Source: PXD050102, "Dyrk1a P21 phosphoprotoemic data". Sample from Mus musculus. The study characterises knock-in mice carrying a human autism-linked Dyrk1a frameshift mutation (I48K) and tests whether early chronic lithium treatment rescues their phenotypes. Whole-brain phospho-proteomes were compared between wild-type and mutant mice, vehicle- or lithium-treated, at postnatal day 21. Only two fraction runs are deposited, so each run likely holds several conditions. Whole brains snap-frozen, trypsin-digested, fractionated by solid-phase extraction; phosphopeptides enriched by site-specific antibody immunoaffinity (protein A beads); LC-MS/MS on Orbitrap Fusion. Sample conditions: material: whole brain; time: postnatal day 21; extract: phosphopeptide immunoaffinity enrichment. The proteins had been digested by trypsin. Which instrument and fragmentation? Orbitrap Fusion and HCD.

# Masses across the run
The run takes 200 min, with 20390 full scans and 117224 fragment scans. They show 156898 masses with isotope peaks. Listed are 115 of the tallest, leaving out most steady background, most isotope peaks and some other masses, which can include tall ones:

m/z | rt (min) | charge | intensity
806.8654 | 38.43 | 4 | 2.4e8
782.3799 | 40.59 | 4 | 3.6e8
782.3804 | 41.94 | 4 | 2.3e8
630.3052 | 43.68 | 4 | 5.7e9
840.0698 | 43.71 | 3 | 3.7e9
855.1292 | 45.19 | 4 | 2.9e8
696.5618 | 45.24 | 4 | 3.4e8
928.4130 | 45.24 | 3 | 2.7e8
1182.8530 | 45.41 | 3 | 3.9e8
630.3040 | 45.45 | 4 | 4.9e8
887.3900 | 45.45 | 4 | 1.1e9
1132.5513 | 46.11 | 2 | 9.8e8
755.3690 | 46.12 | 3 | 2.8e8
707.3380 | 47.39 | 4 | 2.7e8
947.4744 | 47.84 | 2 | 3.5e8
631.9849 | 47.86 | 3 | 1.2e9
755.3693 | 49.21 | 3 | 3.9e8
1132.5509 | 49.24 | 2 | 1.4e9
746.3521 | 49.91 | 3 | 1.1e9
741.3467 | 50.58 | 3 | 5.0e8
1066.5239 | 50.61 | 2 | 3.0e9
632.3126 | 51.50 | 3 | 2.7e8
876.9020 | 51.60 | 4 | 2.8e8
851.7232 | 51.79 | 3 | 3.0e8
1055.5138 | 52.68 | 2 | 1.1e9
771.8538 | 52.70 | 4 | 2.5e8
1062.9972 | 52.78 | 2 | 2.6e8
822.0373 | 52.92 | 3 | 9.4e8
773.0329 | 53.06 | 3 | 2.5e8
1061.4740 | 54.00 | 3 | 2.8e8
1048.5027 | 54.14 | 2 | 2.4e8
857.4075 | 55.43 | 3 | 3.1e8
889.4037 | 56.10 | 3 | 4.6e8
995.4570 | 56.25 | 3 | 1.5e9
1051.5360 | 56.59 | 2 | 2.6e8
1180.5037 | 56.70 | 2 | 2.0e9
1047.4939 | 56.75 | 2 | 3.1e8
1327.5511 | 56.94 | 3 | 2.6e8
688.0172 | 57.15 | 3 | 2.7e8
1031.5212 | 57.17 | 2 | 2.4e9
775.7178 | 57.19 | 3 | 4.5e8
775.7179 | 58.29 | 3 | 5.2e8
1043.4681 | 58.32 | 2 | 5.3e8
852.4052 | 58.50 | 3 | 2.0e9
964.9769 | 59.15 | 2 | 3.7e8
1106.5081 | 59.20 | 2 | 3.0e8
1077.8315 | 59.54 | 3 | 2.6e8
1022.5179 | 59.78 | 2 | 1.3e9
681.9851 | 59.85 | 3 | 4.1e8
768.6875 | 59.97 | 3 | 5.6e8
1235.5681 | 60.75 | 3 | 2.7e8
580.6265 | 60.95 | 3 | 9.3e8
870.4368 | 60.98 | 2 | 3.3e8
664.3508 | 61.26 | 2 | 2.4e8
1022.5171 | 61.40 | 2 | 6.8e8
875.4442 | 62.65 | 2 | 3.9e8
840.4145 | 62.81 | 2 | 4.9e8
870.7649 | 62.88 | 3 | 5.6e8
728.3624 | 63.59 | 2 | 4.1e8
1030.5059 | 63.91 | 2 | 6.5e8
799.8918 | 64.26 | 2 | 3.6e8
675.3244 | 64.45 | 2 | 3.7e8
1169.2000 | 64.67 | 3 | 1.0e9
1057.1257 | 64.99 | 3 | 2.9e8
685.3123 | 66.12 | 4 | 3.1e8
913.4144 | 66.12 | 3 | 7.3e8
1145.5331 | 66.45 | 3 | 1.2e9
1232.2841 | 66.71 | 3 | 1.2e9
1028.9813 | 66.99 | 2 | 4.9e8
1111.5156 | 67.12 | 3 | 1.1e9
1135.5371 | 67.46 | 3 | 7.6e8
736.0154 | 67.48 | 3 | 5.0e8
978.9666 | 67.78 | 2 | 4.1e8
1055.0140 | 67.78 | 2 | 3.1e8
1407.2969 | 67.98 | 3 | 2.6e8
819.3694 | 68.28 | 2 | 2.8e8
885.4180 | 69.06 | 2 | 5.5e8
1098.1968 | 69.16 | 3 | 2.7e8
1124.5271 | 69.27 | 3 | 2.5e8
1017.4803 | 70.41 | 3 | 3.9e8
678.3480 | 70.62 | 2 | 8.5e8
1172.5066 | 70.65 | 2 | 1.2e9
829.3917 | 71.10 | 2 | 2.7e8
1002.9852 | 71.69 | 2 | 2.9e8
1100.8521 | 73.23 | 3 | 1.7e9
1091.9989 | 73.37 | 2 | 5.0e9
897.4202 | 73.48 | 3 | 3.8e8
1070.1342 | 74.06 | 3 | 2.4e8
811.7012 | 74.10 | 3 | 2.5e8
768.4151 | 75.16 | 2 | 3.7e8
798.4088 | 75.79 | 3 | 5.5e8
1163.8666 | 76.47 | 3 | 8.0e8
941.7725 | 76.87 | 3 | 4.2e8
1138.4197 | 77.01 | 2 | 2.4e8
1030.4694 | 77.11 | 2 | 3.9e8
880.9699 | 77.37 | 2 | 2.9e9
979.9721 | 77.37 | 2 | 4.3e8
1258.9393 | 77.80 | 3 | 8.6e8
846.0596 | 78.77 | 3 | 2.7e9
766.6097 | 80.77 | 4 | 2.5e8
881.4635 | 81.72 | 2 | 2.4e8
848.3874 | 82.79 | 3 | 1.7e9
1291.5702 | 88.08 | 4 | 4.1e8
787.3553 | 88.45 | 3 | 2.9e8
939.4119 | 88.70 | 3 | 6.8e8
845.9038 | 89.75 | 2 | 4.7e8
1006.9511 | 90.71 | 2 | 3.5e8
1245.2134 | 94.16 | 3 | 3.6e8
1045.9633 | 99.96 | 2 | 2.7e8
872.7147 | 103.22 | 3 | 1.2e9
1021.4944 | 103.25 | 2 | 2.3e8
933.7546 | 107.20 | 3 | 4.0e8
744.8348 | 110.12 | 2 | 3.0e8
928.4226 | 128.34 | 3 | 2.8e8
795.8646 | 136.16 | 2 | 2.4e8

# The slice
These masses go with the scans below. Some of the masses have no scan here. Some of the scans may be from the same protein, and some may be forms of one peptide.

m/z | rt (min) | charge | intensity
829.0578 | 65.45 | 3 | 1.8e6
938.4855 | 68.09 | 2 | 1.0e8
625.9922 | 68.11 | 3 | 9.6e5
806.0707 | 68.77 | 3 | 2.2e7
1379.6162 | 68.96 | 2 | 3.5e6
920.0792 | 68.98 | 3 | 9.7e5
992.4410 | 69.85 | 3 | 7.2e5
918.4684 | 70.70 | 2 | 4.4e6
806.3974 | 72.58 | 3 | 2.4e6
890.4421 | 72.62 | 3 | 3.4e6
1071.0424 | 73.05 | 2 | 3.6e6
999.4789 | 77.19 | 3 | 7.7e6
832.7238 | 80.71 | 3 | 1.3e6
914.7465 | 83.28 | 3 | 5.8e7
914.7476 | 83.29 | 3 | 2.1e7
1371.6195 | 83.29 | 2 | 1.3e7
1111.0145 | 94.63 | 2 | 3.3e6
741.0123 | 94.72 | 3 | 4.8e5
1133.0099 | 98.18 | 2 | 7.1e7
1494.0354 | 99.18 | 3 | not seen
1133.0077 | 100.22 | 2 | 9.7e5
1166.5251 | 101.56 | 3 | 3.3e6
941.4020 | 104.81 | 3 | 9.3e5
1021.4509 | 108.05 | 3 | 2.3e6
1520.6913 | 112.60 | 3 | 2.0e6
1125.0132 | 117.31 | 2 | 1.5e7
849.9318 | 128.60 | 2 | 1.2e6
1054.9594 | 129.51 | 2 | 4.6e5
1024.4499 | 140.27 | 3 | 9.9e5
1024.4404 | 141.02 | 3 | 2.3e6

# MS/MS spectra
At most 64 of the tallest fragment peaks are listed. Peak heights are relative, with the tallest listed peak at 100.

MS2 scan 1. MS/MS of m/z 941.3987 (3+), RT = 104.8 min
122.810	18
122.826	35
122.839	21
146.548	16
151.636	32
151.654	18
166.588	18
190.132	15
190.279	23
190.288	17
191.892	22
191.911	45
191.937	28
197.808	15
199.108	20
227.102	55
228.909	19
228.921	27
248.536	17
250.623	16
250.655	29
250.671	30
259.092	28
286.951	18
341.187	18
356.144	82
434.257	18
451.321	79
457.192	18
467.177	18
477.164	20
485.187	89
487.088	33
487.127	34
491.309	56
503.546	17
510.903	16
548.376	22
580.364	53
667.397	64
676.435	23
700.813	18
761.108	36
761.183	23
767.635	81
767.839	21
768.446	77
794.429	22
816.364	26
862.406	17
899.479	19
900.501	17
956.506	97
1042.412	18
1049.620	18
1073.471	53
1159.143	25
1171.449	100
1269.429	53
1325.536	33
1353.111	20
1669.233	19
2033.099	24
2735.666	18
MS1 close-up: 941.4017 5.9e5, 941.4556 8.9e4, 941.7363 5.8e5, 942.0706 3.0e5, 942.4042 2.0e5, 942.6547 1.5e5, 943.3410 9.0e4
Annotated peaks:
| m/z | ion |
|---|---|
| 451.321 | y1 |
| 580.364 | y2 |
| 667.397 | y3 |
| 768.446 | y4 |
| 899.479 | y5 |
| 956.506 | y6 |
| 434.257 | b1 |
| 1269.429 | b7 |
| 1042.412 | b6-H3PO4 |
| 1171.449 | b7-H3PO4 |
| 356.144 | internal EPE |
| 485.187 | internal EPEE |
Possible peptides:
1) [TMTpro]-ES[Phospho]ES[Phospho]DQEPEEEIGMTSEK[TMTpro] (99%)

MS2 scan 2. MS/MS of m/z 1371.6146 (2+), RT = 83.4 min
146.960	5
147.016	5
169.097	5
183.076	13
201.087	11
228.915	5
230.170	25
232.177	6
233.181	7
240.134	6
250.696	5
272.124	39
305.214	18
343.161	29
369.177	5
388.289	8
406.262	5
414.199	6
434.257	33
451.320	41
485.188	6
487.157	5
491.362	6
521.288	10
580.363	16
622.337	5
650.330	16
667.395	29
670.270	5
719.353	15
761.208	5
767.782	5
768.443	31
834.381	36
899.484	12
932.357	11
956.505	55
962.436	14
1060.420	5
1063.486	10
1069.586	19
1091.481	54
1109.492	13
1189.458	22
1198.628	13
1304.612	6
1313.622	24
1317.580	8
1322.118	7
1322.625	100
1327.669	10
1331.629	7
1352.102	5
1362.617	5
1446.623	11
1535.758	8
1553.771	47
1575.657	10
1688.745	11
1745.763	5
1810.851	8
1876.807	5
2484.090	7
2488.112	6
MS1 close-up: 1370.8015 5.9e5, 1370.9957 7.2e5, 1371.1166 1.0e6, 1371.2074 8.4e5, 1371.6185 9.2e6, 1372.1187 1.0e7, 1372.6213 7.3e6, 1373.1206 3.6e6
Compared with scan 1, this peptide measures about 79.96 Da lighter. Shared peaks include scan 1's b1, y1, y2, y3, y4, y5 and y6. Shifted by that mass: scan 1's b7 to 1189.458.
Annotated peaks:
| m/z | ion |
|---|---|
| 451.320 | y1 |
| 580.363 | y2 |
| 667.395 | y3 |
| 768.443 | y4 |
| 899.484 | y5 |
| 956.505 | y6 |
| 1069.586 | y7 |
| 1198.628 | y8 |
| 1327.669 | y9 |
| 1553.771 | y11 |
| 434.257 | b1 |
| 521.288 | b2 |
| 650.330 | b3 |
| 932.357 | b5 |
| 1060.420 | b6 |
| 1189.458 | b7 |
| 1535.758 | y11-H2O |
| 719.353 | b4-H3PO4 |
| 834.381 | b5-H3PO4 |
| 962.436 | b6-H3PO4 |
| 1091.481 | b7-H3PO4 |
| 1317.580 | b9-H3PO4 |
| 1446.623 | b10-H3PO4 |
| 1575.657 | b11-H3PO4 |
| 1688.745 | b12-H3PO4 |
| 1745.763 | b13-H3PO4 |
| 1876.807 | b14-H3PO4 |
| 406.262 | a1 |
| 622.337 | a3 |
| 1322.625 | precursor-H3PO4^2+ |
| 1362.617 | precursor-H2O^2+ |
| 485.188 | internal EPEE |
| 305.214 | whole tag |
Possible peptides:
1) [TMTpro]-ESES[Phospho]DQEPEEEIGMTSEK[TMTpro] (99%)

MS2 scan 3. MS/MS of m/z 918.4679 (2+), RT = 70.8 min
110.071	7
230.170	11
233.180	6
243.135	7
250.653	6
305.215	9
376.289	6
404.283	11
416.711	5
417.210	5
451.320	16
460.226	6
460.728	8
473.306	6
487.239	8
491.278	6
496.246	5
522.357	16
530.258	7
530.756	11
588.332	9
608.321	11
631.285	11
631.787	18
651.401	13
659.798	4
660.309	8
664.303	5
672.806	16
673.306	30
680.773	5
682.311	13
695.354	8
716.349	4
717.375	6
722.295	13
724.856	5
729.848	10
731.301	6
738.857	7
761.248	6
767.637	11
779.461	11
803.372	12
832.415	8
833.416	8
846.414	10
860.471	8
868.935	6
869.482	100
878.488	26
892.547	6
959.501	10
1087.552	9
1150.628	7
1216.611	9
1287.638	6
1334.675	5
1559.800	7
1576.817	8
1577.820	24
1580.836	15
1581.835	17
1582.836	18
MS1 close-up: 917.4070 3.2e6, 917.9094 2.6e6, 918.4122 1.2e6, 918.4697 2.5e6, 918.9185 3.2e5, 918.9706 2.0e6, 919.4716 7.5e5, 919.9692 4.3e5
Annotated peaks:
| m/z | ion |
|---|---|
| 451.320 | y1 |
| 522.357 | y2 |
| 651.401 | y3 |
| 779.461 | y4 |
| 892.547 | y5 |
| 1150.628 | y7 |
| 404.283 | b1 |
| 1334.675 | y9-H3PO4 |
| 473.306 | b2-H3PO4 |
| 588.332 | b3-H3PO4 |
| 717.375 | b4-H3PO4 |
| 846.414 | b5-H3PO4 |
| 959.501 | b6-H3PO4 |
| 1087.552 | b7-H3PO4 |
| 1216.611 | b8-H3PO4 |
| 1287.638 | b9-H3PO4 |
| 376.289 | a1 |
| 869.482 | precursor-H3PO4^2+ |
| 305.215 | whole tag |
Possible peptides:
1) [TMTpro]-VS[Phospho]DEEIQEAK[TMTpro] (99%)

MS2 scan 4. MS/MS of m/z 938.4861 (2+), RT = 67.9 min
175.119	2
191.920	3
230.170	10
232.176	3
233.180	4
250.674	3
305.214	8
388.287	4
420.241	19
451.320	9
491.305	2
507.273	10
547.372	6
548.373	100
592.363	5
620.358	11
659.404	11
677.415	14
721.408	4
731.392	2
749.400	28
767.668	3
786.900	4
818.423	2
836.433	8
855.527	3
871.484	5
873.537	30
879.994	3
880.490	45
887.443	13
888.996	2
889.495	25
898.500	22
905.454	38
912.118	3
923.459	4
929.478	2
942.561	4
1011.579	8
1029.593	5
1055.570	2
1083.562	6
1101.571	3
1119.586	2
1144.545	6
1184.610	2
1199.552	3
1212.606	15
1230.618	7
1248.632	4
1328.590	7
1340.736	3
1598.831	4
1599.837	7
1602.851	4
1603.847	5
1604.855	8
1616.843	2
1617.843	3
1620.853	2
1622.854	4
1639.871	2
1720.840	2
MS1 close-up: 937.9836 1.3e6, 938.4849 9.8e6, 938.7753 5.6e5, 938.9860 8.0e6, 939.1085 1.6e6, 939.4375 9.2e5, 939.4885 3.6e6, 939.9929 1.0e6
Annotated peaks:
| m/z | ion |
|---|---|
| 451.320 | y1 |
| 548.373 | y2 |
| 677.415 | y3 |
| 873.537 | y5 |
| 420.241 | b1 |
| 507.273 | b2 |
| 620.358 | b3 |
| 749.400 | b4 |
| 836.433 | b5 |
| 1199.552 | b8 |
| 1328.590 | b9 |
| 659.404 | y3-H2O |
| 855.527 | y5-H2O |
| 942.561 | y6-H3PO4 |
| 1029.593 | y7-H3PO4 |
| 731.392 | b4-H2O |
| 818.423 | b5-H2O |
| 905.454 | b6-H3PO4 |
| 1101.571 | b8-H3PO4 |
| 1230.618 | b9-H3PO4 |
| 592.363 | a3 |
| 721.408 | a4 |
| 889.495 | precursor-H3PO4^2+ |
| 929.478 | precursor-H2O^2+ |
| 305.214 | whole tag |
Possible peptides:
1) [TMTpro]-DSLESS[Phospho]PVEPK[TMTpro] (99%)

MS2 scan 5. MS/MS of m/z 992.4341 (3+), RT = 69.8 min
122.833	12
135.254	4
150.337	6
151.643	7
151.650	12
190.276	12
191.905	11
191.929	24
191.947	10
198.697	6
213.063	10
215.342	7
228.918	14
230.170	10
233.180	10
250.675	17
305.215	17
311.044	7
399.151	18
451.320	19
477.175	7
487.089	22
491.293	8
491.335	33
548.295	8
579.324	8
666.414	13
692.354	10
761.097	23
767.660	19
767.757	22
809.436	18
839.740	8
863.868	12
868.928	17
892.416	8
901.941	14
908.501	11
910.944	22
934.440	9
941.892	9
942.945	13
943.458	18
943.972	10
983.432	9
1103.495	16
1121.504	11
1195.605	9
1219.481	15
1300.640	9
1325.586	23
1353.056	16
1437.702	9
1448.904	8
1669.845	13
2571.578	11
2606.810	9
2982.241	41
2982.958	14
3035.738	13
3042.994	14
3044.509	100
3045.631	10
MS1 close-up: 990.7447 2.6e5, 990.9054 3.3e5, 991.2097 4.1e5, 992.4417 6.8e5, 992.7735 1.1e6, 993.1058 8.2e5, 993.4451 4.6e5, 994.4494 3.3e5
Annotated peaks:
| m/z | ion |
|---|---|
| 451.320 | y1 |
| 809.436 | y4 |
| 908.501 | y5 |
| 1195.605 | y8 |
| 548.295 | b2 |
| 692.354 | b4 |
| 1219.481 | b9 |
| 1121.504 | b9-H3PO4 |
| 305.215 | whole tag |
Possible peptides:
1) [TMTpro]-QDGSS[Phospho]SASDPDADYSAEVNDEK[TMTpro] (40%)
2) [TMTpro]-QDGSSS[Phospho]ASDPDADYSAEVNDEK[TMTpro] (35%)
3) [TMTpro]-QDGSSSAS[Phospho]DPDADYSAEVNDEK[TMTpro] (10%)
The site of the modification is ambiguous.

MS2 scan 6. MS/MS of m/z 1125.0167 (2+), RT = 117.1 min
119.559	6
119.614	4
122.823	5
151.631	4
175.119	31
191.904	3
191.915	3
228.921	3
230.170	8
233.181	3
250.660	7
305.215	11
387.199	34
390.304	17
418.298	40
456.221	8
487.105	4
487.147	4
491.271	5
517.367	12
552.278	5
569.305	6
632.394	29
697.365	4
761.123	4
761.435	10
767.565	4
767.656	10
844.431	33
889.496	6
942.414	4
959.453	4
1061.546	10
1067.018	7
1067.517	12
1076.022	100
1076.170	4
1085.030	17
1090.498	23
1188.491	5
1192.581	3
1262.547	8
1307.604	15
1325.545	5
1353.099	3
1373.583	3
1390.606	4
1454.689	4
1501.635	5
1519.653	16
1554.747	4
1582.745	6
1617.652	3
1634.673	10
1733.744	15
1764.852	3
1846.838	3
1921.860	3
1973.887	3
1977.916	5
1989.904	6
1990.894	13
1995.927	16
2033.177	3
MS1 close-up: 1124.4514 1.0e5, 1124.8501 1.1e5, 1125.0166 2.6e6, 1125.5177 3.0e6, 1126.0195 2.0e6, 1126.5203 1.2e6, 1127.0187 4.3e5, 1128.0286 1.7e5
Annotated peaks:
| m/z | ion |
|---|---|
| 175.119 | y1 |
| 387.199 | y3 |
| 942.414 | y7 |
| 1188.491 | y9 |
| 1617.652 | y13 |
| 418.298 | b1 |
| 517.367 | b2 |
| 632.394 | b3 |
| 761.435 | b4 |
| 889.496 | b5 |
| 1061.546 | b7 |
| 1192.581 | b8 |
| 1307.604 | b9 |
| 1454.689 | b10 |
| 1582.745 | b11 |
| 456.221 | y4-H3PO4 |
| 569.305 | y5-H3PO4 |
| 697.365 | y6-H3PO4 |
| 844.431 | y7-H3PO4 |
| 959.453 | y8-H3PO4 |
| 1090.498 | y9-H3PO4 |
| 1262.547 | y11-H3PO4 |
| 1390.606 | y12-H3PO4 |
| 1519.653 | y13-H3PO4 |
| 1634.673 | y14-H3PO4 |
| 1733.744 | y15-H3PO4 |
| 1764.852 | b13-H3PO4 |
| 390.304 | a1 |
| 1554.747 | a11 |
| 1076.022 | precursor-H3PO4^2+ |
| 305.215 | whole tag |
Possible peptides:
1) [TMTpro]-IVDEQGDMDFQIS[Phospho]PDR (99%)

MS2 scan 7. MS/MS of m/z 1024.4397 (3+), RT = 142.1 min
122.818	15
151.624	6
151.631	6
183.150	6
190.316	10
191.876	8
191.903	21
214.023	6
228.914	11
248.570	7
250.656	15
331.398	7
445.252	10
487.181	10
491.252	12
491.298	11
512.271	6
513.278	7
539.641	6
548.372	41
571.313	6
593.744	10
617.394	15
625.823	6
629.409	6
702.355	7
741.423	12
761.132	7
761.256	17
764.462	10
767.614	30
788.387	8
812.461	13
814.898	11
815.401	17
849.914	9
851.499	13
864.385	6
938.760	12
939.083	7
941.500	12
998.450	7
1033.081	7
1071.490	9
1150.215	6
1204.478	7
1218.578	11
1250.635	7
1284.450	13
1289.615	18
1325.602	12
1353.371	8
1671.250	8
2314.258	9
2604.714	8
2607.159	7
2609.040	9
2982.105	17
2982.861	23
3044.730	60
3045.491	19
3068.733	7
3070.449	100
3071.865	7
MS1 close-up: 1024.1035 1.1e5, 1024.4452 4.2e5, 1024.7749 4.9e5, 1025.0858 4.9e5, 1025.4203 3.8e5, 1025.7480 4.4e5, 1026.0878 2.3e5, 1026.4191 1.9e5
Annotated peaks:
| m/z | ion |
|---|---|
| 548.372 | y2 |
| 571.313 | b2 |
| 741.423 | b4 |
| 812.461 | b5 |
| 941.500 | b6 |
| 617.394 | y3-H3PO4 |
| 764.462 | y4-H3PO4 |
| 851.499 | y5-H3PO4 |
| 1250.635 | b9-H3PO4 |
| 625.823 | b9-H3PO4^2+ |
Possible peptides:
1) [TMTpro]-HEGLAET[Phospho]PETS[Phospho]PES[Phospho]LSFS[Phospho]PK[TMTpro] (55%)
2) [TMTpro]-HEGLAET[Phospho]PET[Phospho]S[Phospho]PESLSFS[Phospho]PK[TMTpro] (25%)
3) [TMTpro]-HEGLAET[Phospho]PET[Phospho]SPES[Phospho]LSFS[Phospho]PK[TMTpro] (10%)
4) none of these (10%)
The site of the modification is ambiguous.

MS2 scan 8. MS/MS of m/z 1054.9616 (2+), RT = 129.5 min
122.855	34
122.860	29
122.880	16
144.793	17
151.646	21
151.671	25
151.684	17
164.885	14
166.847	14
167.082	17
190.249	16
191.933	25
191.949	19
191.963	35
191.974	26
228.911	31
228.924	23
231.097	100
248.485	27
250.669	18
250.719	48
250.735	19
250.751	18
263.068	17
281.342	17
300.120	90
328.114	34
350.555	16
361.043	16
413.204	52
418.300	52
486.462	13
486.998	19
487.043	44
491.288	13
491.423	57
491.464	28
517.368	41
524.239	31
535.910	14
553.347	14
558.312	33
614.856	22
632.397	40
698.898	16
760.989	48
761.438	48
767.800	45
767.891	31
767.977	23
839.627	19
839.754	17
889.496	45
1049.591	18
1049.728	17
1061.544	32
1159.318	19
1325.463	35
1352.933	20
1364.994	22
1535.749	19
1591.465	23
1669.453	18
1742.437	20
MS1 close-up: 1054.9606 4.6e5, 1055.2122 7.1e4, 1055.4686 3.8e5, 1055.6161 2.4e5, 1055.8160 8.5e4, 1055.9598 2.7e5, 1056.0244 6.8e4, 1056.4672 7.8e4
Compared with scan 6, the neutral mass is about 140.11 Da lighter. The peaks in common include scan 6's b1, b2, b3, b4, b5 and b7.
Annotated peaks:
| m/z | ion |
|---|---|
| 231.097 | y2 |
| 418.300 | b1 |
| 517.368 | b2 |
| 632.397 | b3 |
| 761.438 | b4 |
| 889.496 | b5 |
| 1061.544 | b7 |
| 300.120 | y3-H3PO4 |
| 413.204 | y4-H3PO4 |
Possible peptides:
1) [TMTpro]-IVDEQGDM[Oxidation]DFQIS[Phospho]PD (99%)

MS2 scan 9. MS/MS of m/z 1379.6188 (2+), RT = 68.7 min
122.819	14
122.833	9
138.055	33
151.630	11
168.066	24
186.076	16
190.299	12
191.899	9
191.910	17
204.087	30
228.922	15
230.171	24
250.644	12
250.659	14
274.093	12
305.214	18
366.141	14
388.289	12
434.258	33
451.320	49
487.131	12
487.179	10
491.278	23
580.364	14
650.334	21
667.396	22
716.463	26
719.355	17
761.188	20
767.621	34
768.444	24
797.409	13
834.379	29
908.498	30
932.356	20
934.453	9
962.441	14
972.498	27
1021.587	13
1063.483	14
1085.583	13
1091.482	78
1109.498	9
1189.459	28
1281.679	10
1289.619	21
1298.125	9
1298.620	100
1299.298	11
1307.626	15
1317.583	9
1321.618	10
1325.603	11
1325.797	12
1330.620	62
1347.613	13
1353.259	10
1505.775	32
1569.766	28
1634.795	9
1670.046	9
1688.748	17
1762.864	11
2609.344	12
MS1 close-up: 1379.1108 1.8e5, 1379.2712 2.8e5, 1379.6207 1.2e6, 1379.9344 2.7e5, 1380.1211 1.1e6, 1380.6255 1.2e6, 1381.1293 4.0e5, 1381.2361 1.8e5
Relative to scan 2, this peptide measures about 16.01 Da heavier. Shared peaks include scan 2's b1, b3, b5, b7, y1, y2, y3 and y4. Shifted by that mass: that scan's y6 to 972.498, y7 to 1085.583, y11 to 1569.766.
Annotated peaks:
| m/z | ion |
|---|---|
| 451.320 | y1 |
| 580.364 | y2 |
| 667.396 | y3 |
| 768.444 | y4 |
| 972.498 | y6 |
| 1085.583 | y7 |
| 1569.766 | y11 |
| 434.258 | b1 |
| 650.334 | b3 |
| 932.356 | b5 |
| 1189.459 | b7 |
| 908.498 | y6-CH4SO |
| 1021.587 | y7-CH4SO |
| 1505.775 | y11-CH4SO |
| 1762.864 | y13-CH4SO |
| 719.355 | b4-H3PO4 |
| 834.379 | b5-H3PO4 |
| 962.441 | b6-H3PO4 |
| 1091.482 | b7-H3PO4 |
| 1317.583 | b9-H3PO4 |
| 1688.748 | b12-H3PO4 |
| 1330.620 | precursor-H3PO4^2+ |
| 1347.613 | precursor-CH4SO^2+ |
| 305.214 | whole tag |
Possible peptides:
1) [TMTpro]-ESES[Phospho]DQEPEEEIGM[Oxidation]TSEK[TMTpro] (98%)

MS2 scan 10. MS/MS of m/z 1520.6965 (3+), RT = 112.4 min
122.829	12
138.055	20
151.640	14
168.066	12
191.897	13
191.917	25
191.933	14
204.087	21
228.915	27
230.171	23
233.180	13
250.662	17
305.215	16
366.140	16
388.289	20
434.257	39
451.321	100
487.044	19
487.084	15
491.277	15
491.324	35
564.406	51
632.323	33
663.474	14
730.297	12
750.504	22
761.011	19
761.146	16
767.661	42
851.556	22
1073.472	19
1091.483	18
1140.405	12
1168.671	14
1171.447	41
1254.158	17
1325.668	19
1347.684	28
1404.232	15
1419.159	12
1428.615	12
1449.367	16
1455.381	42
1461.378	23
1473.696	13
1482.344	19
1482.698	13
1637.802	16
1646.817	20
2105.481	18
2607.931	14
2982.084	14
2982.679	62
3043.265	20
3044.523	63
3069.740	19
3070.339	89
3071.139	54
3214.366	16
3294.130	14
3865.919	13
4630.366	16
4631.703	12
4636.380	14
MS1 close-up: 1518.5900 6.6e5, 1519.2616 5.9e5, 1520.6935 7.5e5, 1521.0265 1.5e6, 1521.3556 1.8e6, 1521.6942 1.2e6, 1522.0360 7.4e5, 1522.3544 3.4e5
Annotated peaks:
| m/z | ion |
|---|---|
| 451.321 | y1 |
| 564.406 | y2 |
| 663.474 | y3 |
| 750.504 | y4 |
| 851.556 | y5 |
| 1168.671 | y8 |
| 1347.684 | y19^2+ |
| 1404.232 | y20^2+ |
| 434.257 | b1 |
| 730.297 | b3 |
| 1637.802 | y24-NH3^2+ |
| 632.323 | b3-H3PO4 |
| 1171.447 | b7-H3PO4 |
| 305.215 | whole tag |
Possible peptides:
1) [TMTpro]-ES[Phospho]ES[Phospho]DQEPEEEIGMTSEK[TMTpro]NDETESTETSVLK[TMTpro] (85%)
2) none of these (15%)

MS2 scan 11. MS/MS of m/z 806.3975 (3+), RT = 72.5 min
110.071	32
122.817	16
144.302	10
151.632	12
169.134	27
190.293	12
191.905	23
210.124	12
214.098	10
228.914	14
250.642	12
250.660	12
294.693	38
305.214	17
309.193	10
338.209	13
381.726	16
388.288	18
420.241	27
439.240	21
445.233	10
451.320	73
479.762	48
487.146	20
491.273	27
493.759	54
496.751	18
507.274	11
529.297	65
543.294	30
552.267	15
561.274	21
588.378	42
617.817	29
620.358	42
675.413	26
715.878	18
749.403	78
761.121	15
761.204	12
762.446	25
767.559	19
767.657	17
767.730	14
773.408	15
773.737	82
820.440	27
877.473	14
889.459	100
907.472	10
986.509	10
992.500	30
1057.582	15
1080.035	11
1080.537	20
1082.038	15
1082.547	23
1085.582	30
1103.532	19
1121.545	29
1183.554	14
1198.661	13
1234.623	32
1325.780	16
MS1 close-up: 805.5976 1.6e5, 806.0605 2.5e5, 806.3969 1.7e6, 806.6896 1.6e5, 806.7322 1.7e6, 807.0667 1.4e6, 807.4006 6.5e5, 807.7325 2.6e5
Annotated peaks:
| m/z | ion |
|---|---|
| 451.320 | y1 |
| 588.378 | y2 |
| 294.693 | y2^2+ |
| 675.413 | y3 |
| 338.209 | y3^2+ |
| 762.446 | y4 |
| 381.726 | y4^2+ |
| 877.473 | y5 |
| 439.240 | y5^2+ |
| 992.500 | y6 |
| 496.751 | y6^2+ |
| 1121.545 | y7 |
| 561.274 | y7^2+ |
| 1234.623 | y8 |
| 617.817 | y8^2+ |
| 715.878 | y10^2+ |
| 420.241 | b1 |
| 507.274 | b2 |
| 620.358 | b3 |
| 749.403 | b4 |
| 820.440 | b5 |
| 1183.554 | b8 |
| 1103.532 | y7-H2O |
| 552.267 | y7-H2O^2+ |
| 889.459 | b6-H3PO4 |
| 986.509 | b7-H3PO4 |
| 1085.582 | b8-H3PO4 |
| 1198.661 | b9-H3PO4 |
| 773.737 | precursor-H3PO4^3+ |
| 110.071 | Imm-H |
| 305.214 | whole tag |
Possible peptides:
1) [TMTpro]-DSLEAS[Phospho]PVLEDN[Deamidated]SSHK[TMTpro] (90%)

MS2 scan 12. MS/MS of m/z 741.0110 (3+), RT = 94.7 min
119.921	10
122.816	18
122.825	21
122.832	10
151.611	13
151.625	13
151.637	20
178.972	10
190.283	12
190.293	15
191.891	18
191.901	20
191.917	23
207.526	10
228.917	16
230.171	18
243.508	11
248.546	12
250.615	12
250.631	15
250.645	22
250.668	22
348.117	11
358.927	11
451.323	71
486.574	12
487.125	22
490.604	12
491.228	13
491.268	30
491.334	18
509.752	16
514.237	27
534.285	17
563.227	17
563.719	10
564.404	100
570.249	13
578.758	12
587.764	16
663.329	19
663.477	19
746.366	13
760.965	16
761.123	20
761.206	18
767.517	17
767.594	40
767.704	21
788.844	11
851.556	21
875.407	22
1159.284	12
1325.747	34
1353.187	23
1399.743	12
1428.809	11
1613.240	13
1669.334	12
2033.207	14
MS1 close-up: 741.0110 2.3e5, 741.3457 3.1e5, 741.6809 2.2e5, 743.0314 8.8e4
Against scan 10, this peptide measures about 2339.06 Da lighter. Recurring here: that scan's y1, y2, y3 and y5.
Annotated peaks:
| m/z | ion |
|---|---|
| 451.323 | y1 |
| 564.404 | y2 |
| 663.477 | y3 |
| 851.556 | y5 |
| 534.285 | b2 |
| 663.329 | b3 |
| 746.366 | b4-H3PO4 |
| 875.407 | b5-H3PO4 |
Possible peptides:
1) [TMTpro]-NDET[Phospho]ES[Phospho]TETSVLK[TMTpro] (55%)
2) [TMTpro]-NDET[Phospho]EST[Phospho]ETSVLK[TMTpro] (30%)
3) [TMTpro]-NDETES[Phospho]T[Phospho]ETSVLK[TMTpro] (10%)
The site of the modification is ambiguous.

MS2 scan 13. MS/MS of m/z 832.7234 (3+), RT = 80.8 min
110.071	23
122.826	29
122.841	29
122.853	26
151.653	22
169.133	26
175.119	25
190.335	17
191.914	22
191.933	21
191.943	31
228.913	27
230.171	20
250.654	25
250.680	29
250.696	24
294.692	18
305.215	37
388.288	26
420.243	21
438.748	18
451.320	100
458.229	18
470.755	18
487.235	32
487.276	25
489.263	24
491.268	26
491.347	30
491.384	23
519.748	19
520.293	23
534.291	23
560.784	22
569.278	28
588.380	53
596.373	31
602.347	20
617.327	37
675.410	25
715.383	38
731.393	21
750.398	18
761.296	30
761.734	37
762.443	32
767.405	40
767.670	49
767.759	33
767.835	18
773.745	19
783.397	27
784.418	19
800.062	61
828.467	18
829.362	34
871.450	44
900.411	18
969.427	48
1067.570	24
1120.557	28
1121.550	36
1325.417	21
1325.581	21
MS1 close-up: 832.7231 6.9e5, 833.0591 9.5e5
Compared with scan 11, the neutral mass is about 78.98 Da heavier. The peaks in common include scan 11's b1, y1, y2, y2^2+, y3 and y4.
Annotated peaks:
| m/z | ion |
|---|---|
| 451.320 | y1 |
| 588.380 | y2 |
| 294.692 | y2^2+ |
| 675.410 | y3 |
| 762.443 | y4 |
| 438.748 | y5^2+ |
| 1120.557 | y7 |
| 560.784 | y7^2+ |
| 617.327 | y8^2+ |
| 715.383 | y10^2+ |
| 420.243 | b1 |
| 829.362 | b4 |
| 900.411 | b5 |
| 489.263 | b2-H3PO4 |
| 602.347 | b3-H3PO4 |
| 731.393 | b4-H3PO4 |
| 969.427 | b6-H3PO4 |
| 800.062 | precursor-H3PO4^3+ |
| 110.071 | Imm-H |
| 305.215 | whole tag |
Possible peptides:
1) [TMTpro]-DS[Phospho]LEAS[Phospho]PVLEDNSSHK[TMTpro] (99%)

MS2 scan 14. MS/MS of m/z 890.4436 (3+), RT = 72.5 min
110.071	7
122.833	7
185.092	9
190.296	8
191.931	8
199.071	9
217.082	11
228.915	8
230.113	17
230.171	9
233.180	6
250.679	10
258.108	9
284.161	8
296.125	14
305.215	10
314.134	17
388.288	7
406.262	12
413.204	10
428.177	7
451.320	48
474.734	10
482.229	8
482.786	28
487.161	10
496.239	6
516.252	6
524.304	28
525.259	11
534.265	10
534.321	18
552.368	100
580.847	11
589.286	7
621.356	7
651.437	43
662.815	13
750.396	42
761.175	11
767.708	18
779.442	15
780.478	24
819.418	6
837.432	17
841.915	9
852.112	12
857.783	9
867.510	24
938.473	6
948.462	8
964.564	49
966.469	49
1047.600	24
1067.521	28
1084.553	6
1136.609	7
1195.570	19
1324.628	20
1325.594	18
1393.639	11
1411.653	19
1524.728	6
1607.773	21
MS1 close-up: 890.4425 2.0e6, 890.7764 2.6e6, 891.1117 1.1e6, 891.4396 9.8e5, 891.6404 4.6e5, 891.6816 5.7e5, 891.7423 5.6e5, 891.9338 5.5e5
Annotated peaks:
| m/z | ion |
|---|---|
| 451.320 | y1 |
| 552.368 | y2 |
| 651.437 | y3 |
| 780.478 | y4 |
| 867.510 | y5 |
| 964.564 | y6 |
| 482.786 | y6^2+ |
| 406.262 | b1 |
| 534.321 | b2 |
| 621.356 | b3 |
| 750.396 | b4 |
| 837.432 | b5 |
| 966.469 | b6 |
| 1067.521 | b7 |
| 1195.570 | b8 |
| 1324.628 | b9 |
| 1411.653 | b10 |
| 1524.728 | b11 |
| 1047.600 | y7-H3PO4 |
| 524.304 | y7-H3PO4^2+ |
| 580.847 | y8-H3PO4^2+ |
| 819.418 | b5-H2O |
| 948.462 | b6-H2O |
| 1393.639 | b10-H2O |
| 1607.773 | b12-H3PO4 |
| 938.473 | a6 |
| 857.783 | precursor-H3PO4^3+ |
| 185.092 | internal PS |
| 199.071 | internal SE-H2O |
| 217.082 | internal SE |
| 230.113 | internal TQ |
| 258.108 | internal QE |
| 296.125 | internal PSE-H2O |
| 314.134 | internal PSE |
| 413.204 | internal PSEV |
| 305.215 | whole tag |
Possible peptides:
1) [TMTpro]-TQSESETQESLT[Phospho]PSEVTK[TMTpro] (99%)

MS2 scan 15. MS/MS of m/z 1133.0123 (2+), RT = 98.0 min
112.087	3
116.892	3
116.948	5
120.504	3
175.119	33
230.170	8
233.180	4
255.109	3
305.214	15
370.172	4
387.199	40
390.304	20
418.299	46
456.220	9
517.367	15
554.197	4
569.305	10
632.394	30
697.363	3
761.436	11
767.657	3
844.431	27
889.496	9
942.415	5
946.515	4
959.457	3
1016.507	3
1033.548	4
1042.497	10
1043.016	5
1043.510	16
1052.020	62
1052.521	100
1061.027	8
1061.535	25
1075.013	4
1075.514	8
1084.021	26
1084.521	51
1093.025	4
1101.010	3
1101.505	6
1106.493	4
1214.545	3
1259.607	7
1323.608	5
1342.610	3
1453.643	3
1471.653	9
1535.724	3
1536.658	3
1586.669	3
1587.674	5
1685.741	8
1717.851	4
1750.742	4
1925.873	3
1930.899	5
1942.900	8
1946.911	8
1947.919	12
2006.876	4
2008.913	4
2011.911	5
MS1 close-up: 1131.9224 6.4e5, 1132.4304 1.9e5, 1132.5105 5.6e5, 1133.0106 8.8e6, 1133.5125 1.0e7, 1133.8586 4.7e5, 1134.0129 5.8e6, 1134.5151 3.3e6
Relative to scan 6, the neutral mass is about 15.99 Da heavier. Shared peaks include that scan's b2, b3, b4, b5, b7, y1, y3 and y7. Shifted by that mass: that scan's b9 to 1323.608.
Annotated peaks:
| m/z | ion |
|---|---|
| 175.119 | y1 |
| 387.199 | y3 |
| 554.197 | y4 |
| 942.415 | y7 |
| 418.299 | b1 |
| 517.367 | b2 |
| 632.394 | b3 |
| 761.436 | b4 |
| 889.496 | b5 |
| 946.515 | b6 |
| 1061.535 | b7 |
| 1323.608 | b9 |
| 370.172 | y3-NH3 |
| 456.220 | y4-H3PO4 |
| 569.305 | y5-H3PO4 |
| 697.363 | y6-H3PO4 |
| 844.431 | y7-H3PO4 |
| 959.457 | y8-H3PO4 |
| 1106.493 | y9-H3PO4 |
| 1259.607 | b9-CH4SO |
| 1453.643 | b10-NH3 |
| 390.304 | a1 |
| 1033.548 | a7 |
| 1084.021 | precursor-H3PO4^2+ |
| 1101.010 | precursor-CH4SO^2+ |
| 112.087 | Imm-R-NH3 |
| 305.214 | whole tag |
| 1084.521 | precursor-H3PO4^2+ iso1 |
| 1101.505 | precursor-CH4SO^2+ iso1 |
Possible peptides:
1) [TMTpro]-IVDEQGDM[Oxidation]DFQIS[Phospho]PDR (99%)

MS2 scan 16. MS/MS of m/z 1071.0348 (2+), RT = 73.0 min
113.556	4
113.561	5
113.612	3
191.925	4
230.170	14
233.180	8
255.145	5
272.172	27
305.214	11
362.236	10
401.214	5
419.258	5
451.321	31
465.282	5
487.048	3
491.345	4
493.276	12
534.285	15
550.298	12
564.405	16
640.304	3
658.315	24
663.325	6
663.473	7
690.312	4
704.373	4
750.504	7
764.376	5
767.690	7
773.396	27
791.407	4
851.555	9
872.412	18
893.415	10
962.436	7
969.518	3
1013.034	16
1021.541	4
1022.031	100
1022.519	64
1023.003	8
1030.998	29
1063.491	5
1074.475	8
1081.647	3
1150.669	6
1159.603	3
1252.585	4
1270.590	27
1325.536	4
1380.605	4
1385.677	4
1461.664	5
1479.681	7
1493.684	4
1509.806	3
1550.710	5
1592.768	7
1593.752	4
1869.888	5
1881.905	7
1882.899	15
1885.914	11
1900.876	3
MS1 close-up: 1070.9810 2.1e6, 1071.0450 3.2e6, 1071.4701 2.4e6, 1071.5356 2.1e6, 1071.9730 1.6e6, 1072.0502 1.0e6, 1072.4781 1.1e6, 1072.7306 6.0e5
Compared with scan 10, the neutral mass is about 2419.01 Da lighter. Shared peaks include scan 10's y1, y2, y3, y4 and y5.
Annotated peaks:
| m/z | ion |
|---|---|
| 451.321 | y1 |
| 564.405 | y2 |
| 663.473 | y3 |
| 750.504 | y4 |
| 851.555 | y5 |
| 1081.647 | y7 |
| 419.258 | b1 |
| 534.285 | b2 |
| 663.325 | b3 |
| 764.376 | b4 |
| 893.415 | b5 |
| 1150.669 | y8-H3PO4 |
| 1509.806 | y11-H3PO4 |
| 962.436 | b6-H3PO4 |
| 1063.491 | b7-H3PO4 |
| 1380.605 | b10-H3PO4 |
| 1479.681 | b11-H3PO4 |
| 1592.768 | b12-H3PO4 |
| 305.214 | whole tag |
Possible peptides:
1) [TMTpro]-NDETES[Phospho]TETSVLK[TMTpro] (98%)

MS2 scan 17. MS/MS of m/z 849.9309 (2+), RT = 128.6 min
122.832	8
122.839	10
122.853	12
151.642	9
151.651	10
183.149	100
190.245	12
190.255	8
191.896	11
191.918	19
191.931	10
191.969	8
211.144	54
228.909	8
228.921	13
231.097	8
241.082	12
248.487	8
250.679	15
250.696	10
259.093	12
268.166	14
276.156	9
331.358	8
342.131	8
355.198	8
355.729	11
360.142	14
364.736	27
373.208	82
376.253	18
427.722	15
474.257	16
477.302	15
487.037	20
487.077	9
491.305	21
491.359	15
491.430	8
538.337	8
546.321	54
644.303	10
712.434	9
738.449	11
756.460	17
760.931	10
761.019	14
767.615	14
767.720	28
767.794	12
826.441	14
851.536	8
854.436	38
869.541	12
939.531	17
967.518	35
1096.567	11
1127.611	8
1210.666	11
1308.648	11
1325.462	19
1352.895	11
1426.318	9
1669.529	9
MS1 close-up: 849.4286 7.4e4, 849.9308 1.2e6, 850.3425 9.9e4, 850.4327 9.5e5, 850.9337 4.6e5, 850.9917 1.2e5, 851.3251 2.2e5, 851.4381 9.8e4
Annotated peaks:
| m/z | ion |
|---|---|
| 276.156 | y3 |
| 373.208 | y4 |
| 474.257 | y5 |
| 376.253 | b1 |
| 477.302 | b2 |
| 644.303 | b3 |
| 854.436 | b5 |
| 967.518 | b6 |
| 1096.567 | b7 |
| 355.198 | y4-H2O |
| 546.321 | b3-H3PO4 |
| 756.460 | b5-H3PO4 |
| 869.541 | b6-H3PO4 |
| 1308.648 | b9-H2O |
| 826.441 | a5 |
| 939.531 | a6 |
| 268.166 | internal PIG |
| 342.131 | internal EET-H2O |
| 360.142 | internal EET |
Possible peptides:
1) [TMTpro]-ATS[Phospho]PLIEETPIGS (99%)

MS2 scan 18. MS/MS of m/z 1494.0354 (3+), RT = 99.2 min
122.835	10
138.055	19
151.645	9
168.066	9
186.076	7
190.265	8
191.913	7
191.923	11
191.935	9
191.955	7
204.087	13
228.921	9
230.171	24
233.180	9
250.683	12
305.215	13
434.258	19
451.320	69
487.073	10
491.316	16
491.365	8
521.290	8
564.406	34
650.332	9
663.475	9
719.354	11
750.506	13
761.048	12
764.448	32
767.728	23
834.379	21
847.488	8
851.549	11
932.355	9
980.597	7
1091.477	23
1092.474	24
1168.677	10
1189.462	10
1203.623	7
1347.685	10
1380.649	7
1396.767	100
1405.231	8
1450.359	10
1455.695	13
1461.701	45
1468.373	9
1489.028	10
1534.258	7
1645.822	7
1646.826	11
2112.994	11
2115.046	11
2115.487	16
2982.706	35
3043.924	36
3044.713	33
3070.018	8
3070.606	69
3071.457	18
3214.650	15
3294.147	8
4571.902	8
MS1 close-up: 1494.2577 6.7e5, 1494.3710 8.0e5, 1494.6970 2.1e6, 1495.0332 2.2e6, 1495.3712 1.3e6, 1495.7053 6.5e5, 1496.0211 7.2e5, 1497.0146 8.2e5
Relative to scan 10, this peptide measures about 79.98 Da lighter. Shared peaks include scan 10's b1, y1, y2, y3, y4, y5, y8 and y19^2+.
Annotated peaks:
| m/z | ion |
|---|---|
| 451.320 | y1 |
| 564.406 | y2 |
| 663.475 | y3 |
| 750.506 | y4 |
| 851.549 | y5 |
| 980.597 | y6 |
| 1168.677 | y8 |
| 1347.685 | y19^2+ |
| 434.258 | b1 |
| 521.290 | b2 |
| 650.332 | b3 |
| 932.355 | b5 |
| 1189.462 | b7 |
| 719.354 | b4-H3PO4 |
| 834.379 | b5-H3PO4 |
| 1091.477 | b7-H3PO4 |
| 305.215 | whole tag |
| 1092.474 | b7-H3PO4 iso1 |
Possible peptides:
1) [TMTpro]-ESES[Phospho]DQEPEEEIGMTSEK[TMTpro]NDETESTETSVLK[TMTpro] (90%)

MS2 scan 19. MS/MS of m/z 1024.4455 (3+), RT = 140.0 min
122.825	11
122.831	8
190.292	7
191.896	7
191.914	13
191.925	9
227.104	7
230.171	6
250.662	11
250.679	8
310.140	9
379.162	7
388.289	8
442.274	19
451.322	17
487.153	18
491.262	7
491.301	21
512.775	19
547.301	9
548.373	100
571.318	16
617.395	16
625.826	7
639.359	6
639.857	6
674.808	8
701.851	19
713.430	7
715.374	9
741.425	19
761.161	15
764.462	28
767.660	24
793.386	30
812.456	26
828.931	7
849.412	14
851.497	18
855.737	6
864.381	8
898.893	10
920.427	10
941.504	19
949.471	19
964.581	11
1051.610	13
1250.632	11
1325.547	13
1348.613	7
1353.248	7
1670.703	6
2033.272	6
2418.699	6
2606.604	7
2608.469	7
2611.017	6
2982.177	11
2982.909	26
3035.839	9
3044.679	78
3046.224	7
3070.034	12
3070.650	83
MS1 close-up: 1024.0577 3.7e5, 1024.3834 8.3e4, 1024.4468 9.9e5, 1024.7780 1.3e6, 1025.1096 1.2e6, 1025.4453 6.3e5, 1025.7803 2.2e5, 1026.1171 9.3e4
Annotated peaks:
| m/z | ion |
|---|---|
| 451.322 | y1 |
| 548.373 | y2 |
| 715.374 | y3 |
| 949.471 | y5 |
| 442.274 | b1 |
| 571.318 | b2 |
| 741.425 | b4 |
| 812.456 | b5 |
| 941.504 | b6 |
| 1348.613 | b9 |
| 674.808 | b9^2+ |
| 617.395 | y3-H3PO4 |
| 764.462 | y4-H3PO4 |
| 851.497 | y5-H3PO4 |
| 964.581 | y6-H3PO4 |
| 1051.610 | y7-H3PO4 |
| 639.359 | y9-H3PO4^2+ |
| 512.775 | b7-H3PO4^2+ |
| 1250.632 | b9-H3PO4 |
| 625.826 | b9-H3PO4^2+ |
| 713.430 | a4 |
| 639.857 | y9-H3PO4^2+ iso1 |
Possible peptides:
1) [TMTpro]-HEGLAET[Phospho]PET[Phospho]S[Phospho]PESLSFS[Phospho]PK[TMTpro] (98%)

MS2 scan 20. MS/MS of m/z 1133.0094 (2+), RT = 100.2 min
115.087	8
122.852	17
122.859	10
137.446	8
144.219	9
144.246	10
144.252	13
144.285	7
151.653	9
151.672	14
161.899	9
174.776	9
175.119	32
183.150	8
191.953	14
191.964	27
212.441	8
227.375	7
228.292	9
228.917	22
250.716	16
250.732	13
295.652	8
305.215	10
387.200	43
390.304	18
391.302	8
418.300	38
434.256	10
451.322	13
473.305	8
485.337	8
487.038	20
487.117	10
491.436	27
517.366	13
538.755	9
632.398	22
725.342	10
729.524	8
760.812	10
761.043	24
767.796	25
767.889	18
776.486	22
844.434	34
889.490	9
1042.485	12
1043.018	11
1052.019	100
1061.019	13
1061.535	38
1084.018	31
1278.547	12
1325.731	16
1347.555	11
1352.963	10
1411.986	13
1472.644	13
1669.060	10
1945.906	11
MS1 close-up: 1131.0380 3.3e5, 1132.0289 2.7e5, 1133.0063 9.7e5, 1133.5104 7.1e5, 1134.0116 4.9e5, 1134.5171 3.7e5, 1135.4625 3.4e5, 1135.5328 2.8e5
Same precursor as scan 15, but 2 min later. The peaks in common include scan 15's b1, b2, b3, b5, b7, y1 and y3.
Annotated peaks:
| m/z | ion |
|---|---|
| 175.119 | y1 |
| 387.200 | y3 |
| 418.300 | b1 |
| 517.366 | b2 |
| 632.398 | b3 |
| 889.490 | b5 |
| 1061.535 | b7 |
| 844.434 | y7-H3PO4 |
| 1278.547 | y11-H3PO4 |
| 390.304 | a1 |
| 1084.018 | precursor-H3PO4^2+ |
| 305.215 | whole tag |
Possible peptides:
1) [TMTpro]-IVDEQGDM[Oxidation]DFQIS[Phospho]PDR (99%)

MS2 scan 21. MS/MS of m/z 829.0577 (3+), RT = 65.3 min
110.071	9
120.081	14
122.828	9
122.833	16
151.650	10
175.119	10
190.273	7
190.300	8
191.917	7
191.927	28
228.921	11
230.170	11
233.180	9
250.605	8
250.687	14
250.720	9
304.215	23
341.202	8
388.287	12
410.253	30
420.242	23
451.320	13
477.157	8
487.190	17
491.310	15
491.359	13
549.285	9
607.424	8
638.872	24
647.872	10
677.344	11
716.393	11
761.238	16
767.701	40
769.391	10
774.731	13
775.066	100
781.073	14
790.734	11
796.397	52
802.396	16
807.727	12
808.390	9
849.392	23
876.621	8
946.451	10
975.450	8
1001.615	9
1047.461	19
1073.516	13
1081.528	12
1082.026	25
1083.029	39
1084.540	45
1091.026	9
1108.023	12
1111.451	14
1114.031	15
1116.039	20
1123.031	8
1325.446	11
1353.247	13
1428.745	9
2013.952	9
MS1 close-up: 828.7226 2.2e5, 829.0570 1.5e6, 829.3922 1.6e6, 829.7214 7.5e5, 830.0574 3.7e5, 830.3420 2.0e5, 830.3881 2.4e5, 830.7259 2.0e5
Annotated peaks:
| m/z | ion |
|---|---|
| 451.320 | y1 |
| 607.424 | y2 |
| 304.215 | y2^2+ |
| 410.253 | y4^2+ |
| 420.242 | b1 |
| 549.285 | b2 |
| 677.344 | b3 |
| 849.392 | b5 |
| 1111.451 | b7 |
| 1001.615 | y6-H3PO4 |
| 638.872 | y8-H3PO4^2+ |
| 1047.461 | b7-CH4SO |
| 796.397 | precursor-H3PO4^3+ |
| 807.727 | precursor-CH4SO^3+ |
| 120.081 | Imm-F |
Possible peptides:
1) [TMTpro]-DEQGDM[Oxidation]DFQIS[Phospho]PDRK[TMTpro] (99%)

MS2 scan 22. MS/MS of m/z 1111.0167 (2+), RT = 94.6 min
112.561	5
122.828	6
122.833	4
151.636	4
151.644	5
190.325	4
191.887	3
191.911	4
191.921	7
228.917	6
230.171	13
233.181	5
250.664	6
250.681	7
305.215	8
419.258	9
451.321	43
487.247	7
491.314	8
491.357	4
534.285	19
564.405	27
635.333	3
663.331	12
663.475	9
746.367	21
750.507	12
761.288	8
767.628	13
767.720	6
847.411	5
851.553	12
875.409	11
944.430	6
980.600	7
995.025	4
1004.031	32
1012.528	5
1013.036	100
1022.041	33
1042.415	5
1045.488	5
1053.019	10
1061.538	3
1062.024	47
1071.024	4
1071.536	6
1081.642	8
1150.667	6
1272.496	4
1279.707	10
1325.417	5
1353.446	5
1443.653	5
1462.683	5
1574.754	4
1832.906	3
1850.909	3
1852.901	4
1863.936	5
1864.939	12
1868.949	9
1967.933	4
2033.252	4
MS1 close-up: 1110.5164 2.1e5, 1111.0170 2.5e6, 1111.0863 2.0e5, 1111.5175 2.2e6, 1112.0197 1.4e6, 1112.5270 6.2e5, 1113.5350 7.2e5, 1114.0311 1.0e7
Relative to scan 16, the neutral mass is about 79.96 Da heavier. Recurring here: scan 16's b2, b3, y1, y2, y3, y4, y5 and y7.
Annotated peaks:
| m/z | ion |
|---|---|
| 451.321 | y1 |
| 564.405 | y2 |
| 663.475 | y3 |
| 750.507 | y4 |
| 851.553 | y5 |
| 980.600 | y6 |
| 1081.642 | y7 |
| 419.258 | b1 |
| 534.285 | b2 |
| 663.331 | b3 |
| 1150.667 | y8-H3PO4 |
| 1279.707 | y9-H3PO4 |
| 746.367 | b4-H3PO4 |
| 875.409 | b5-H3PO4 |
| 1042.415 | b6-H3PO4 |
| 1272.496 | b8-H3PO4 |
| 1353.446 | b8-NH3 |
| 635.333 | a3 |
| 1062.024 | precursor-H3PO4^2+ |
| 305.215 | whole tag |
Possible peptides:
1) [TMTpro]-NDET[Phospho]ES[Phospho]TETSVLK[TMTpro] (98%)

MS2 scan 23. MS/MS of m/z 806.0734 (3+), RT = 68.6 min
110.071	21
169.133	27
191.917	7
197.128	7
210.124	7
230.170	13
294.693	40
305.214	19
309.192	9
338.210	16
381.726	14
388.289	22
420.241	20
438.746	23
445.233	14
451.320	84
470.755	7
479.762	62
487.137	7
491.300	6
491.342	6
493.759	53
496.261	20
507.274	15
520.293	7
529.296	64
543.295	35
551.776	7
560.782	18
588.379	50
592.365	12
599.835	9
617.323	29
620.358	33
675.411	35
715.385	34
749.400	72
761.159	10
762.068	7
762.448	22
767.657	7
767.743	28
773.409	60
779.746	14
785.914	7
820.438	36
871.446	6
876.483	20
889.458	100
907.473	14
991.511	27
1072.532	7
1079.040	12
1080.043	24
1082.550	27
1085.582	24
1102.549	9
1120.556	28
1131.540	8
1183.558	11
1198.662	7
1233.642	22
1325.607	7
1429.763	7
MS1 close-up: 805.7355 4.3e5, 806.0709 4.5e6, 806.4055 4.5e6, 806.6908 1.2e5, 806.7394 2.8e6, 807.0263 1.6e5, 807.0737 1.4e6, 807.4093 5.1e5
Compared with scan 13, this peptide measures about 79.95 Da lighter. Recurring here: that scan's y2^2+, y3, y4, y5^2+, y7, y7^2+, y8^2+ and y10^2+. Shifted by that mass: scan 13's b4 to 749.400.
Annotated peaks:
| m/z | ion |
|---|---|
| 451.320 | y1 |
| 588.379 | y2 |
| 294.693 | y2^2+ |
| 675.411 | y3 |
| 338.210 | y3^2+ |
| 762.448 | y4 |
| 381.726 | y4^2+ |
| 876.483 | y5 |
| 438.746 | y5^2+ |
| 991.511 | y6 |
| 496.261 | y6^2+ |
| 1120.556 | y7 |
| 560.782 | y7^2+ |
| 1233.642 | y8 |
| 617.323 | y8^2+ |
| 1429.763 | y10 |
| 715.385 | y10^2+ |
| 420.241 | b1 |
| 507.274 | b2 |
| 620.358 | b3 |
| 749.400 | b4 |
| 820.438 | b5 |
| 1183.558 | b8 |
| 1102.549 | y7-H2O |
| 551.776 | y7-H2O^2+ |
| 889.458 | b6-H3PO4 |
| 1085.582 | b8-H3PO4 |
| 1198.662 | b9-H3PO4 |
| 592.365 | a3 |
| 773.409 | precursor-H3PO4^3+ |
| 169.133 | internal PV-CO |
| 197.128 | internal PV |
| 110.071 | Imm-H |
| 305.214 | whole tag |
Possible peptides:
1) [TMTpro]-DSLEAS[Phospho]PVLEDNSSHK[TMTpro] (99%)

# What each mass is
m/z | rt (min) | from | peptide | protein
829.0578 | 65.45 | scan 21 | [TMTpro]-DEQGDM[Oxidation]DFQIS[Phospho]PDRK[TMTpro] | Ank2
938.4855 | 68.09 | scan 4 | [TMTpro]-DSLESS[Phospho]PVEPK[TMTpro] | Ank2
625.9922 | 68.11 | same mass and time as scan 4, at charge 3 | [TMTpro]-DSLESS[Phospho]PVEPK[TMTpro] | Ank2
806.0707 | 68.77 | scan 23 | [TMTpro]-DSLEAS[Phospho]PVLEDNSSHK[TMTpro] | Ank2
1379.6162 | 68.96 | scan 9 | [TMTpro]-ESES[Phospho]DQEPEEEIGM[Oxidation]TSEK[TMTpro] | Ank2
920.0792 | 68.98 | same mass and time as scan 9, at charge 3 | [TMTpro]-ESES[Phospho]DQEPEEEIGM[Oxidation]TSEK[TMTpro] | Ank2
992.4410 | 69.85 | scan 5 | [TMTpro]-QDGSS[Phospho]SASDPDADYSAEVNDEK[TMTpro] (site uncertain) | Ank2
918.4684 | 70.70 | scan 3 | [TMTpro]-VS[Phospho]DEEIQEAK[TMTpro] | Ank2
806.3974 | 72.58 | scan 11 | [TMTpro]-DSLEAS[Phospho]PVLEDN[Deamidated]SSHK[TMTpro] | Ank2
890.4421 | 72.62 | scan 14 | [TMTpro]-TQSESETQESLT[Phospho]PSEVTK[TMTpro] | Ank2
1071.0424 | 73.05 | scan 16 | [TMTpro]-NDETES[Phospho]TETSVLK[TMTpro] | Ank2
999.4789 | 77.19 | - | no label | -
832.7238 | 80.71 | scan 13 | [TMTpro]-DS[Phospho]LEAS[Phospho]PVLEDNSSHK[TMTpro] | Ank2
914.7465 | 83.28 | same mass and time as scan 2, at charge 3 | [TMTpro]-ESES[Phospho]DQEPEEEIGMTSEK[TMTpro] | Ank2
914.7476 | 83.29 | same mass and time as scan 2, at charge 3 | [TMTpro]-ESES[Phospho]DQEPEEEIGMTSEK[TMTpro] | Ank2
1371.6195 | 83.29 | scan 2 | [TMTpro]-ESES[Phospho]DQEPEEEIGMTSEK[TMTpro] | Ank2
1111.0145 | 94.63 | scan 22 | [TMTpro]-NDET[Phospho]ES[Phospho]TETSVLK[TMTpro] | Ank2
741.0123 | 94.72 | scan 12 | [TMTpro]-NDET[Phospho]ES[Phospho]TETSVLK[TMTpro] (site uncertain) | Ank2
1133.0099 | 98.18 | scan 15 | [TMTpro]-IVDEQGDM[Oxidation]DFQIS[Phospho]PDR | Ank2
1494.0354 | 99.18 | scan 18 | [TMTpro]-ESES[Phospho]DQEPEEEIGMTSEK[TMTpro]NDETESTETSVLK[TMTpro] | Ank2
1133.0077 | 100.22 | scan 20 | [TMTpro]-IVDEQGDM[Oxidation]DFQIS[Phospho]PDR | Ank2
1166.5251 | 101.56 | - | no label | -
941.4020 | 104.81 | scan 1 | [TMTpro]-ES[Phospho]ES[Phospho]DQEPEEEIGMTSEK[TMTpro] | Ank2
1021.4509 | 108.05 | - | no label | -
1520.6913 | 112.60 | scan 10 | [TMTpro]-ES[Phospho]ES[Phospho]DQEPEEEIGMTSEK[TMTpro]NDETESTETSVLK[TMTpro] | Ank2
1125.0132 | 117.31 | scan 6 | [TMTpro]-IVDEQGDMDFQIS[Phospho]PDR | Ank2
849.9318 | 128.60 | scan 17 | [TMTpro]-ATS[Phospho]PLIEETPIGS | Ank2
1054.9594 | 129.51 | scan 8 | [TMTpro]-IVDEQGDM[Oxidation]DFQIS[Phospho]PD | Ank2
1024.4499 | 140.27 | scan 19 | [TMTpro]-HEGLAET[Phospho]PET[Phospho]S[Phospho]PESLSFS[Phospho]PK[TMTpro] | Ank2
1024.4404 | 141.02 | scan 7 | [TMTpro]-HEGLAET[Phospho]PETS[Phospho]PES[Phospho]LSFS[Phospho]PK[TMTpro] (site uncertain) | Ank2

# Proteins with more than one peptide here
- Scans 1, 2, 3, 4, 5, 6, 7, 8, 9, 10, 11, 12, 13, 14, 15, 16, 17, 18, 19, 20, 21, 22 and 23: 13 peptides of Ankyrin-2 (Ank2, Q8C8R3). These scans cover residues 1425-1455, 1561-1570, 1720-1732, 2078-2094, 2196-2215, 2322-2339, 2394-2409, 2426-2436 and 2576-2597 of its 3898 residues.